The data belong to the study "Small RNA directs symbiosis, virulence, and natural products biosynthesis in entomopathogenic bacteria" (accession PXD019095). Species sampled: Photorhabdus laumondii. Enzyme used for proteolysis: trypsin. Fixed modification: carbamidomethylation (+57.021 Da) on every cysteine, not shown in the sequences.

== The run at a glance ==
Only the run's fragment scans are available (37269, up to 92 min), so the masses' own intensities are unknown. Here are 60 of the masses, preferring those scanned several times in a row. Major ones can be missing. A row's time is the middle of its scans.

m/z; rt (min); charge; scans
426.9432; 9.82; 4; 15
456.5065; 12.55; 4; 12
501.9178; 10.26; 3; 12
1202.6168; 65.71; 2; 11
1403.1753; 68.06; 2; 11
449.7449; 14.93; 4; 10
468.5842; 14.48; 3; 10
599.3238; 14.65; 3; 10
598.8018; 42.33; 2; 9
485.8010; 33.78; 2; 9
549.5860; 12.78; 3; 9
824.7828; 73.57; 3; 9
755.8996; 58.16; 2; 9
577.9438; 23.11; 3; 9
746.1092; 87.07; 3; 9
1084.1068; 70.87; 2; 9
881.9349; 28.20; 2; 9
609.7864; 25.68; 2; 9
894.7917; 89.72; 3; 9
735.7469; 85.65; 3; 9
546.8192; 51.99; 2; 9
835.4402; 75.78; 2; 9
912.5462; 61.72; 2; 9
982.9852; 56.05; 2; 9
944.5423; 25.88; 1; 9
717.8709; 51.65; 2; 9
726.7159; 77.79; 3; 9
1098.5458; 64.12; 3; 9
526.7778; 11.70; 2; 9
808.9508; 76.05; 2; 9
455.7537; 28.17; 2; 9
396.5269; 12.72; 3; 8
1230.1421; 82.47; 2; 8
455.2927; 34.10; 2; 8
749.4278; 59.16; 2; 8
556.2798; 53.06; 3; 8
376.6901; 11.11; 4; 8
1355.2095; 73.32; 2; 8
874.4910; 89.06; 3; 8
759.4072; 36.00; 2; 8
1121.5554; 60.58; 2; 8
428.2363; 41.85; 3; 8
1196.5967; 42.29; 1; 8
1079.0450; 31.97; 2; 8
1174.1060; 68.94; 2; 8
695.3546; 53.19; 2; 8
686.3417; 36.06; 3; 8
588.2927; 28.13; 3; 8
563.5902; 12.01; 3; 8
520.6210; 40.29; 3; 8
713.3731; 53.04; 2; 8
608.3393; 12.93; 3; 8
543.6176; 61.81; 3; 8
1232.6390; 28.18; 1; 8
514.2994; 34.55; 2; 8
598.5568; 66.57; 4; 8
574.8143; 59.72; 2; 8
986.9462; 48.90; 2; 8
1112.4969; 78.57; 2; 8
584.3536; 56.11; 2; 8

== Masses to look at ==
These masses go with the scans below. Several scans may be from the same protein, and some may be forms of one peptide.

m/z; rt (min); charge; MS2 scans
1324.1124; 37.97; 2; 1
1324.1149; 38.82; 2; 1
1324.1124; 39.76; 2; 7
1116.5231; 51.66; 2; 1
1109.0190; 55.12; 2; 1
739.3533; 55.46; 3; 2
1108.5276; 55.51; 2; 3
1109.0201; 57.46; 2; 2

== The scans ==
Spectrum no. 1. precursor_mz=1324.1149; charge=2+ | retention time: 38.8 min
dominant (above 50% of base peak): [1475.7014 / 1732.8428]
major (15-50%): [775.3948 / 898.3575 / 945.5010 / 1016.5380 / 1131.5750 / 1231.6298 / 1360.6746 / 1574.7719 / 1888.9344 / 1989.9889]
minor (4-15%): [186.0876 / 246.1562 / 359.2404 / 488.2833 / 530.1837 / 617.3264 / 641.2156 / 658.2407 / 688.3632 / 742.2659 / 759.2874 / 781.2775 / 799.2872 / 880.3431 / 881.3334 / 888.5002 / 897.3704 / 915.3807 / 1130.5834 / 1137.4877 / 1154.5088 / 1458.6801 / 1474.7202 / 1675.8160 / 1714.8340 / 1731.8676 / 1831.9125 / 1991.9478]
Hits: {"NADNDQTGVGTVN(deam)ETNAGLSAEELAR": "confident"}
From: Peptidoglycan-associated lipoprotein (pal, A0A6L9JI69)
Peak labels:
ion	m/z
y2+	246.16
y3+	359.24
y4+	488.28
y5+	617.33
y6+	688.36
y7+	775.39
y9+	945.50
y10+	1016.54
y11+	1130.58
y12+	1231.63
y13+	1360.67
y14+	1475.70
y15+	1574.77
y16+	1675.82
y17+	1732.84
y18+	1831.91
y19+	1888.93
y20+	1989.99
b2+	186.09
b5+	530.18
b6+	658.24
b7+	759.29
b9+	915.38
y14-NH3+	1458.68
y17-H2O+	1714.83
b6-NH3+	641.22
b7-NH3+	742.27
b8-NH3+	799.29
b9-H2O+	897.37
b9-NH3+	898.36
b12-H2O+	1154.51
y11+ M+1	1131.58

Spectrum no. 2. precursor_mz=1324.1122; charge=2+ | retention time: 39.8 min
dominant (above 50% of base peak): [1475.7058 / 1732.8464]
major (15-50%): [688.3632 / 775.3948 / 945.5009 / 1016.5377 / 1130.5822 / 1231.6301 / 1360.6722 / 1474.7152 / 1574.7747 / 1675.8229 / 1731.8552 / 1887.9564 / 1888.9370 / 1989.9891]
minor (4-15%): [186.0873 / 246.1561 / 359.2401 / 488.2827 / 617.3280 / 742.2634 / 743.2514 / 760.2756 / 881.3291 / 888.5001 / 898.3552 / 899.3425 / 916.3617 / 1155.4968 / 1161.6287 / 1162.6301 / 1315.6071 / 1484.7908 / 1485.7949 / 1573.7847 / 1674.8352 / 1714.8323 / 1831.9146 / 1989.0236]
Same precursor as scan 1. A modification may sit on another residue here, which would move the fragments between the two sites. Shared peaks include scan 1's y5+, y6+, y7+, y9+, y10+, y11+, y12+ and y13+.
Hits: {"NADN(deam)DQTGVGTVNETNAGLSAEELAR": "leaning", "N(deam)ADNDQTGVGTVNETNAGLSAEELAR": "doubtful", "NADNDQ(deam)TGVGTVNETNAGLSAEELAR": "doubtful"}
Positional isomers that this scan does not fully resolve.
From: Peptidoglycan-associated lipoprotein (pal, A0A6L9JI69)
Peak labels for the leading candidate:
ion	m/z
y2+	246.16
y3+	359.24
y4+	488.28
y5+	617.33
y6+	688.36
y7+	775.39
y9+	945.50
y10+	1016.54
y11+	1130.58
y12+	1231.63
y13+	1360.67
y14+	1474.72
y15+	1573.78
y16+	1674.84
y17+	1731.86
y19+	1887.96
b2+	186.09
b7+	760.28
b9+	916.36
y17-NH3+	1714.83
b7-H2O+	742.26
b7-NH3+	743.25
b9-H2O+	898.36
b9-NH3+	899.34
b12-H2O+	1155.50
parent-NH3++	1315.61
y15+ M+1	1574.77
y16+ M+1	1675.82

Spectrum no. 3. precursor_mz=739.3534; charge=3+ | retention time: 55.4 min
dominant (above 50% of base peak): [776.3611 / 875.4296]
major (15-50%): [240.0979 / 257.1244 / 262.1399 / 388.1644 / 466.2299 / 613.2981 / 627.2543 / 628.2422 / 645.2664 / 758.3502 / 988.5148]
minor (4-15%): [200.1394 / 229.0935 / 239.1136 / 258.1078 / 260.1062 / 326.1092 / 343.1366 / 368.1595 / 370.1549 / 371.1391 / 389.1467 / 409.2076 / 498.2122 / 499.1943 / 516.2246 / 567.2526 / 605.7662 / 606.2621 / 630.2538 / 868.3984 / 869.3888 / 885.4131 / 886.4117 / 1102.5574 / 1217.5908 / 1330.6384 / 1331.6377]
Hits: {"QQMQELQNNNIVYFGFDK": "confident"}
From: Peptidoglycan-associated lipoprotein (pal, A0A6L9JI69)
Peak labels:
ion	m/z
y2+	262.14
y3+	409.21
y4+	466.23
y5+	613.30
y6+	776.36
y7+	875.43
y8+	988.51
y9+	1102.56
y11+	1330.64
b2+	257.12
b3+	388.16
b4+	516.22
b5+	645.27
b6+	758.35
b7+	886.41
b2-H2O+	239.11
b2-NH3+	240.10
b3-H2O+	370.15
b3-NH3+	371.14
b4-H2O+	498.21
b4-NH3+	499.19
b5-H2O+	627.25
b5-NH3+	628.24
b7-H2O+	868.40
b7-NH3+	869.39
internal NN	229.09
internal QE	258.11
internal QM	260.11
internal NNN	343.14
internal YFG	368.16
internal MQE	389.15
y11+ M+1	1331.64

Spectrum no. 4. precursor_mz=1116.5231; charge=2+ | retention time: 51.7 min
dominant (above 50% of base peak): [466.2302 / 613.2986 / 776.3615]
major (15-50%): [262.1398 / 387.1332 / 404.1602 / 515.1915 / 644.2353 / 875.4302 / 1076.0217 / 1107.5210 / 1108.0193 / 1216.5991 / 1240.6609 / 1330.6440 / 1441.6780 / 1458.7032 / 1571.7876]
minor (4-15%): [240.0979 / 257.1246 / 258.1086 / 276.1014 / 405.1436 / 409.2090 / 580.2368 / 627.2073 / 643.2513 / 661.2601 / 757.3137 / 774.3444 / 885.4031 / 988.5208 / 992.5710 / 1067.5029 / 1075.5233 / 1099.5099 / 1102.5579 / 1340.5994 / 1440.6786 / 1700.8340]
Against scan 3, the neutral mass is about 15.99 Da heavier. Shared peaks include scan 3's y3+, y4+, y5+, y6+, y7+, y8+, y9+ and y11+. Shifted by that mass: that scan's b3+ to 404.16, b5+ to 661.26, b6+ to 774.34.
Hits: {"QQM(ox)QELQNNNIVYFGFDK": "confident"}
From: Peptidoglycan-associated lipoprotein (pal, A0A6L9JI69)
Peak labels:
ion	m/z
y2+	262.14
y3+	409.21
y4+	466.23
y5+	613.30
y6+	776.36
y7+	875.43
y8+	988.52
y9+	1102.56
y10+	1216.60
y11+	1330.64
y12+	1458.70
y13+	1571.79
y14+	1700.83
b2+	257.12
b3+	404.16
b5+	661.26
b6+	774.34
y12-NH3+	1441.68
b2-NH3+	240.10
b3-NH3+	387.13
b4-NH3+	515.19
b5-H2O+	643.25
b5-NH3+	644.24
b6-NH3+	757.31
b11-NH3+	1340.60
parent-H2O++	1107.52
parent-NH3++	1108.02
internal QE	258.11
internal QM(ox)	276.10
internal M(ox)QE	405.14

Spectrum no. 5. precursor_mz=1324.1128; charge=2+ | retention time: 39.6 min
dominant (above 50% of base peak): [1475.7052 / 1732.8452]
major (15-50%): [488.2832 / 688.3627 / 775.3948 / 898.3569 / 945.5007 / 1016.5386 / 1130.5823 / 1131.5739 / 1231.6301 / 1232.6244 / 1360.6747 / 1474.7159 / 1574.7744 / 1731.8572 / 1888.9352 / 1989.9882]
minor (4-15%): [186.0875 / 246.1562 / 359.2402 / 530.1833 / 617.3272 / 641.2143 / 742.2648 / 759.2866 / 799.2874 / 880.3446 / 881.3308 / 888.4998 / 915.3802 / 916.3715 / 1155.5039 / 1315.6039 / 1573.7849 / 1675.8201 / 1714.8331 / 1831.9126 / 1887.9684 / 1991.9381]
The same precursor as scan 1. Shared peaks include that scan's y13+, y14+, y15+, y16+, y17+, y18+, y19+ and y20+.
Hits: {"NADNDQTGVGTVN(deam)ETNAGLSAEELAR": "fairly confident"}
From: Peptidoglycan-associated lipoprotein (pal, A0A6L9JI69)
Peak labels:
ion	m/z
y2+	246.16
y3+	359.24
y4+	488.28
y5+	617.33
y6+	688.36
y7+	775.39
y9+	945.50
y10+	1016.54
y11+	1130.58
y12+	1231.63
y13+	1360.67
y14+	1475.71
y15+	1574.77
y16+	1675.82
y17+	1732.85
y18+	1831.91
y19+	1888.94
y20+	1989.99
b2+	186.09
b5+	530.18
b7+	759.29
b9+	915.38
y17-H2O+	1714.83
b6-NH3+	641.21
b7-NH3+	742.26
b8-NH3+	799.29
b9-NH3+	898.36
b12-NH3+	1155.50
parent-NH3++	1315.60
b9+ M+1	916.37
y11+ M+1	1131.57
y12+ M+1	1232.62

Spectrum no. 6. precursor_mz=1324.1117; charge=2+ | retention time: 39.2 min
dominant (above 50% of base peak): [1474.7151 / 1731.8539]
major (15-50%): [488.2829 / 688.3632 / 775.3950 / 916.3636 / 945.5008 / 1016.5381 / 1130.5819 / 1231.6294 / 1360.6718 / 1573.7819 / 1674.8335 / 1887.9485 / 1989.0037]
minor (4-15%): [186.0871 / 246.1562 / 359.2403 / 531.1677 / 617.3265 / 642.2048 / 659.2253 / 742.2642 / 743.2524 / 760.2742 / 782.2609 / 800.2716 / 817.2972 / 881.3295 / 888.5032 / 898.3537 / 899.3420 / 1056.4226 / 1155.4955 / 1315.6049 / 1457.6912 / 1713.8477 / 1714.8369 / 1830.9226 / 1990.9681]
The same precursor as scan 5 and at about the same time. A modification may sit on another residue here, which would move the fragments between the two sites. The peaks in common include scan 5's y5+, y6+, y7+, y9+, y10+, y11+, y12+ and y13+.
Hits: {"NADN(deam)DQTGVGTVNETNAGLSAEELAR": "fairly confident", "N(deam)ADNDQTGVGTVNETNAGLSAEELAR": "doubtful"}
Positional isomers that this scan does not fully resolve.
From: Peptidoglycan-associated lipoprotein (pal, A0A6L9JI69)
Peak labels for the leading candidate:
ion	m/z
y2+	246.16
y3+	359.24
y4+	488.28
y5+	617.33
y6+	688.36
y7+	775.40
y9+	945.50
y10+	1016.54
y11+	1130.58
y12+	1231.63
y13+	1360.67
y14+	1474.72
y15+	1573.78
y16+	1674.83
y17+	1731.85
y18+	1830.92
y19+	1887.95
y20+	1989.00
b2+	186.09
b5+	531.17
b6+	659.23
b7+	760.27
b8+	817.30
b9+	916.36
y14-NH3+	1457.69
y17-H2O+	1713.85
y17-NH3+	1714.84
b6-NH3+	642.20
b7-H2O+	742.26
b7-NH3+	743.25
b8-NH3+	800.27
b9-H2O+	898.35
b9-NH3+	899.34
b11-H2O+	1056.42
b12-H2O+	1155.50
parent-NH3++	1315.60

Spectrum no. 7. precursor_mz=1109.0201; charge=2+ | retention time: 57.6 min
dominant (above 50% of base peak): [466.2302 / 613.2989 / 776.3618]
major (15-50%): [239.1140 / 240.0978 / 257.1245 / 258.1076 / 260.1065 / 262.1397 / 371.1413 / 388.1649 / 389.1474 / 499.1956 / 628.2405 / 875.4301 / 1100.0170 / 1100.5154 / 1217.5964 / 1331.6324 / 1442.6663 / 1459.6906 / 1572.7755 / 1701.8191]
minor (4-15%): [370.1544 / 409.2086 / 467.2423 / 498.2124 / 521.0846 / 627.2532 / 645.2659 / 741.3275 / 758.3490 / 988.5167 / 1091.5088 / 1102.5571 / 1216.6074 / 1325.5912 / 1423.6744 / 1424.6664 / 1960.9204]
Relative to scan 3, this peptide measures about 0.99 Da heavier. The peaks in common include that scan's y2+, y3+, y4+, y5+, y6+, y7+, y8+ and y9+. Moved by the same mass: scan 3's y11+ to 1331.63.
Hits: {"QQMQELQNN(deam)NIVYFGFDK": "leaning", "QQMQELQN(deam)NNIVYFGFDK": "doubtful"}
Positional isomers that this scan does not fully resolve.
From: Peptidoglycan-associated lipoprotein (pal, A0A6L9JI69)
Peak labels for the leading candidate:
ion	m/z
y2+	262.14
y3+	409.21
y4+	466.23
y5+	613.30
y6+	776.36
y7+	875.43
y8+	988.52
y9+	1102.56
y11+	1331.63
y12+	1459.69
y13+	1572.78
y14+	1701.82
y16+	1960.92
b2+	257.12
b3+	388.16
b5+	645.27
b6+	758.35
y12-NH3+	1442.67
b2-H2O+	239.11
b2-NH3+	240.10
b3-H2O+	370.15
b3-NH3+	371.14
b4-H2O+	498.21
b4-NH3+	499.20
b5-H2O+	627.25
b5-NH3+	628.24
b6-NH3+	741.33
b11-NH3+	1325.59
b12-H2O+	1423.67
parent-H2O++	1100.02
parent-NH3++	1100.52
internal QE	258.11
internal QM	260.11
internal MQE	389.15
b12-H2O+ M+1	1424.67

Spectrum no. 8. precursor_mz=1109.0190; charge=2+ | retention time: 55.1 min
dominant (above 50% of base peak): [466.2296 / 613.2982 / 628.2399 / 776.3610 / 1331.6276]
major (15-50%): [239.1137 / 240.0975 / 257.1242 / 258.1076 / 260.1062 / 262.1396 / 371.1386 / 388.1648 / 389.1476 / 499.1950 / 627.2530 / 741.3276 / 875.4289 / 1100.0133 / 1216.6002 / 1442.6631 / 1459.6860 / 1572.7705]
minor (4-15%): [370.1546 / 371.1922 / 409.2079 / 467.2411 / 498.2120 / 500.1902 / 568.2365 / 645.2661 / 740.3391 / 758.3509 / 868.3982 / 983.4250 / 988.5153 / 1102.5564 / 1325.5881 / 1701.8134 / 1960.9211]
Compared with scan 3, this peptide measures about 0.99 Da heavier. Recurring here: scan 3's y2+, y3+, y4+, y5+, y6+, y7+, y8+ and y9+. Shifted by that mass: scan 3's y11+ to 1331.63.
Hits: {"QQMQELQN(deam)NNIVYFGFDK": "fairly confident", "QQMQELQNN(deam)NIVYFGFDK": "doubtful"}
Positional isomers that this scan does not fully resolve.
From: Peptidoglycan-associated lipoprotein (pal, A0A6L9JI69)
Peak labels for the leading candidate:
ion	m/z
y2+	262.14
y3+	409.21
y4+	466.23
y5+	613.30
y6+	776.36
y7+	875.43
y8+	988.52
y9+	1102.56
y10+	1216.60
y11+	1331.63
y12+	1459.69
y13+	1572.77
y14+	1701.81
y16+	1960.92
b2+	257.12
b3+	388.16
b5+	645.27
b6+	758.35
y12-NH3+	1442.66
b2-H2O+	239.11
b2-NH3+	240.10
b3-H2O+	370.15
b3-NH3+	371.14
b4-H2O+	498.21
b4-NH3+	499.20
b5-H2O+	627.25
b5-NH3+	628.24
b6-H2O+	740.34
b6-NH3+	741.33
b7-H2O+	868.40
b8-H2O+	983.43
b11-NH3+	1325.59
parent-H2O++	1100.01
internal QE	258.11
internal QM	260.11
internal QEL	371.19
internal MQE	389.15
y4+ M+1	467.24
b4-NH3+ M+1	500.19

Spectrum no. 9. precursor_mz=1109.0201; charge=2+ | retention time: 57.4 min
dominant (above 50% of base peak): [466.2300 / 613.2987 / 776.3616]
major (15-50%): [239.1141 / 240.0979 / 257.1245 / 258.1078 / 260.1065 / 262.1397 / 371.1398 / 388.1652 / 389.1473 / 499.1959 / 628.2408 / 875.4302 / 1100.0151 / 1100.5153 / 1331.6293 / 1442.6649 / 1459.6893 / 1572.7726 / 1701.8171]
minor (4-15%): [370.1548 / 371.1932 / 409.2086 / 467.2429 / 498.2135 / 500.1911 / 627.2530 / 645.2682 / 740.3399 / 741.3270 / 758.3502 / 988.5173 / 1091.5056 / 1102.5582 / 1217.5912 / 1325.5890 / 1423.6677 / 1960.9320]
Same precursor as scan 8, but 2 min later. A modification may sit on another residue here, which would move the fragments between the two sites. Recurring here: that scan's y6+, y7+, y8+, y9+, y11+, y12+, y13+ and y14+.
Hits: {"QQMQELQNN(deam)NIVYFGFDK": "fairly confident"}
From: Peptidoglycan-associated lipoprotein (pal, A0A6L9JI69)
Peak labels:
ion	m/z
y2+	262.14
y3+	409.21
y4+	466.23
y5+	613.30
y6+	776.36
y7+	875.43
y8+	988.52
y9+	1102.56
y10+	1217.59
y11+	1331.63
y12+	1459.69
y13+	1572.77
y14+	1701.82
b2+	257.12
b3+	388.17
b5+	645.27
b6+	758.35
y12-NH3+	1442.66
b2-H2O+	239.11
b2-NH3+	240.10
b3-H2O+	370.15
b3-NH3+	371.14
b4-H2O+	498.21
b4-NH3+	499.20
b5-H2O+	627.25
b5-NH3+	628.24
b6-H2O+	740.34
b6-NH3+	741.33
b11-NH3+	1325.59
b12-H2O+	1423.67
parent-H2O++	1100.02
parent-NH3++	1100.52
internal QE	258.11
internal QM	260.11
internal QEL	371.19
internal MQE	389.15
b4-NH3+ M+1	500.19

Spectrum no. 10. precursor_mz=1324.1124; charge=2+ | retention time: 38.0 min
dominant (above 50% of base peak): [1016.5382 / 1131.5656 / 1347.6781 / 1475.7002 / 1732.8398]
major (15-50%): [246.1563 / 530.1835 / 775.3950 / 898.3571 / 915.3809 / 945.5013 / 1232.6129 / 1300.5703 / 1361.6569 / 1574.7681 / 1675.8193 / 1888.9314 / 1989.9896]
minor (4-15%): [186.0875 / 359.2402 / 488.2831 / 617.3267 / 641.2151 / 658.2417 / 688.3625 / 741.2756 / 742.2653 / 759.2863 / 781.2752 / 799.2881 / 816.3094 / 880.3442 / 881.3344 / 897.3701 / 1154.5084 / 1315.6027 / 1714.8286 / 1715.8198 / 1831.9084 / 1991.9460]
The same precursor as scan 5, but 2 min earlier. A modification may sit on another residue here, which would move the fragments between the two sites. Recurring here: scan 5's y10+, y14+, y15+, y16+, y17+, y18+, y19+ and y20+.
Hits: {"NADNDQTGVGTVNETN(deam)AGLSAEELAR": "confident"}
From: Peptidoglycan-associated lipoprotein (pal, A0A6L9JI69)
Peak labels:
ion	m/z
y2+	246.16
y3+	359.24
y4+	488.28
y5+	617.33
y6+	688.36
y7+	775.40
y9+	945.50
y10+	1016.54
y11+	1131.57
y12+	1232.61
y13+	1361.66
y14+	1475.70
y15+	1574.77
y16+	1675.82
y17+	1732.84
y18+	1831.91
y19+	1888.93
y20+	1989.99
b2+	186.09
b5+	530.18
b6+	658.24
b7+	759.29
b8+	816.31
b9+	915.38
y17-H2O+	1714.83
y17-NH3+	1715.82
b6-NH3+	641.22
b7-H2O+	741.28
b7-NH3+	742.27
b8-NH3+	799.29
b9-H2O+	897.37
b9-NH3+	898.36
b12-H2O+	1154.51
parent-NH3++	1315.60

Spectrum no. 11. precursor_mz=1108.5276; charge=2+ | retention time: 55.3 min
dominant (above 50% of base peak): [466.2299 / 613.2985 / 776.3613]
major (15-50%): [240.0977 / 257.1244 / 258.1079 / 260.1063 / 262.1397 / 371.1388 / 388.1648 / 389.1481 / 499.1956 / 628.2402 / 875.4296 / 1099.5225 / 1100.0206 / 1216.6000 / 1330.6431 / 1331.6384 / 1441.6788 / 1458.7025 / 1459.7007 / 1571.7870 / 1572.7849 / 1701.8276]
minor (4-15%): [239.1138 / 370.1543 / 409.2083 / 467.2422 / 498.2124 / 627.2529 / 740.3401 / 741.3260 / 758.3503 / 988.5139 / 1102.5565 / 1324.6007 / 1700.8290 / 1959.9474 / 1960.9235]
Same neutral mass as scan 3, in a different charge state and at about the same time. Shared peaks include that scan's y3+, y4+, y5+, y6+, y7+, y8+, y9+ and y11+.
Hits: {"QQMQELQNNNIVYFGFDK": "confident"}
From: Peptidoglycan-associated lipoprotein (pal, A0A6L9JI69)
Peak labels:
ion	m/z
y2+	262.14
y3+	409.21
y4+	466.23
y5+	613.30
y6+	776.36
y7+	875.43
y8+	988.51
y9+	1102.56
y10+	1216.60
y11+	1330.64
y12+	1458.70
y13+	1571.79
y14+	1700.83
b2+	257.12
b3+	388.16
b6+	758.35
y12-NH3+	1441.68
b2-H2O+	239.11
b2-NH3+	240.10
b3-H2O+	370.15
b3-NH3+	371.14
b4-H2O+	498.21
b4-NH3+	499.20
b5-H2O+	627.25
b5-NH3+	628.24
b6-H2O+	740.34
b6-NH3+	741.33
b11-NH3+	1324.60
parent-H2O++	1099.52
parent-NH3++	1100.02
internal QE	258.11
internal QM	260.11
internal MQE	389.15
y11+ M+1	1331.64
y12+ M+1	1459.70
y13+ M+1	1572.78
y14+ M+1	1701.83

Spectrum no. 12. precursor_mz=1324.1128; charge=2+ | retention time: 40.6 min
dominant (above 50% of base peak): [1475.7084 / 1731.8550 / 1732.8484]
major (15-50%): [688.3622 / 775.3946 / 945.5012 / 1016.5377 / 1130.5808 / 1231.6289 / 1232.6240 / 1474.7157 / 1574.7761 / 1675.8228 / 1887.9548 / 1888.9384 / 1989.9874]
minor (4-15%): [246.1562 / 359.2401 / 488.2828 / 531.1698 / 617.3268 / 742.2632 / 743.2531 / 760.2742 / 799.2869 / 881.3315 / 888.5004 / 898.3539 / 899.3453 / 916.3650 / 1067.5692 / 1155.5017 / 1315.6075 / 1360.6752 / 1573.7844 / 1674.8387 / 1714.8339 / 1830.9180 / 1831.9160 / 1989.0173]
The same precursor as scan 5. A modification may sit on another residue here, which would move the fragments between the two sites. The peaks in common include that scan's y5+, y6+, y7+, y9+, y10+, y11+, y12+ and y13+.
Hits: {"N(deam)ADNDQTGVGTVNETNAGLSAEELAR": "tentative", "NADN(deam)DQTGVGTVNETNAGLSAEELAR": "doubtful"}
Positional isomers that this scan does not fully resolve.
From: Peptidoglycan-associated lipoprotein (pal, A0A6L9JI69)
Peak labels for the leading candidate:
ion	m/z
y2+	246.16
y3+	359.24
y4+	488.28
y5+	617.33
y6+	688.36
y7+	775.39
y9+	945.50
y10+	1016.54
y11+	1130.58
y12+	1231.63
y13+	1360.68
y14+	1474.72
y15+	1573.78
y16+	1674.84
y17+	1731.86
y18+	1830.92
y19+	1887.95
b5+	531.17
b7+	760.27
b9+	916.37
y17-NH3+	1714.83
b7-H2O+	742.26
b7-NH3+	743.25
b8-H2O+	799.29
b9-H2O+	898.35
b9-NH3+	899.35
b12-H2O+	1155.50
parent-NH3++	1315.61
y12+ M+1	1232.62
y14+ M+1	1475.71
y15+ M+1	1574.78
y16+ M+1	1675.82
y17+ M+1	1732.85
y18+ M+1	1831.92
y19+ M+1	1888.94

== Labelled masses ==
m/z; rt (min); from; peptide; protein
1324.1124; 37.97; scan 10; NADNDQTGVGTVNETN(deam)AGLSAEELAR; pal
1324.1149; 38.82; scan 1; NADNDQTGVGTVN(deam)ETNAGLSAEELAR; pal
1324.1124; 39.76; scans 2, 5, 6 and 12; NADNDQTGVGTVN(deam)ETNAGLSAEELAR; pal
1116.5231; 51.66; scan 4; QQM(ox)QELQNNNIVYFGFDK; pal
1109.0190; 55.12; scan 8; QQMQELQN(deam)NNIVYFGFDK (site uncertain); pal
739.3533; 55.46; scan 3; QQMQELQNNNIVYFGFDK; pal
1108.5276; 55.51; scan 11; QQMQELQNNNIVYFGFDK; pal
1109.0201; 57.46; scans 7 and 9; QQMQELQNN(deam)NIVYFGFDK; pal

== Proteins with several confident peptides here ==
- Scans 1, 2, 3, 4, 5, 6, 7, 8, 9, 10, 11 and 12: 2 peptides of Peptidoglycan-associated lipoprotein (pal, A0A6L9JI69). These scans cover residues 27-70 of its 166 residues.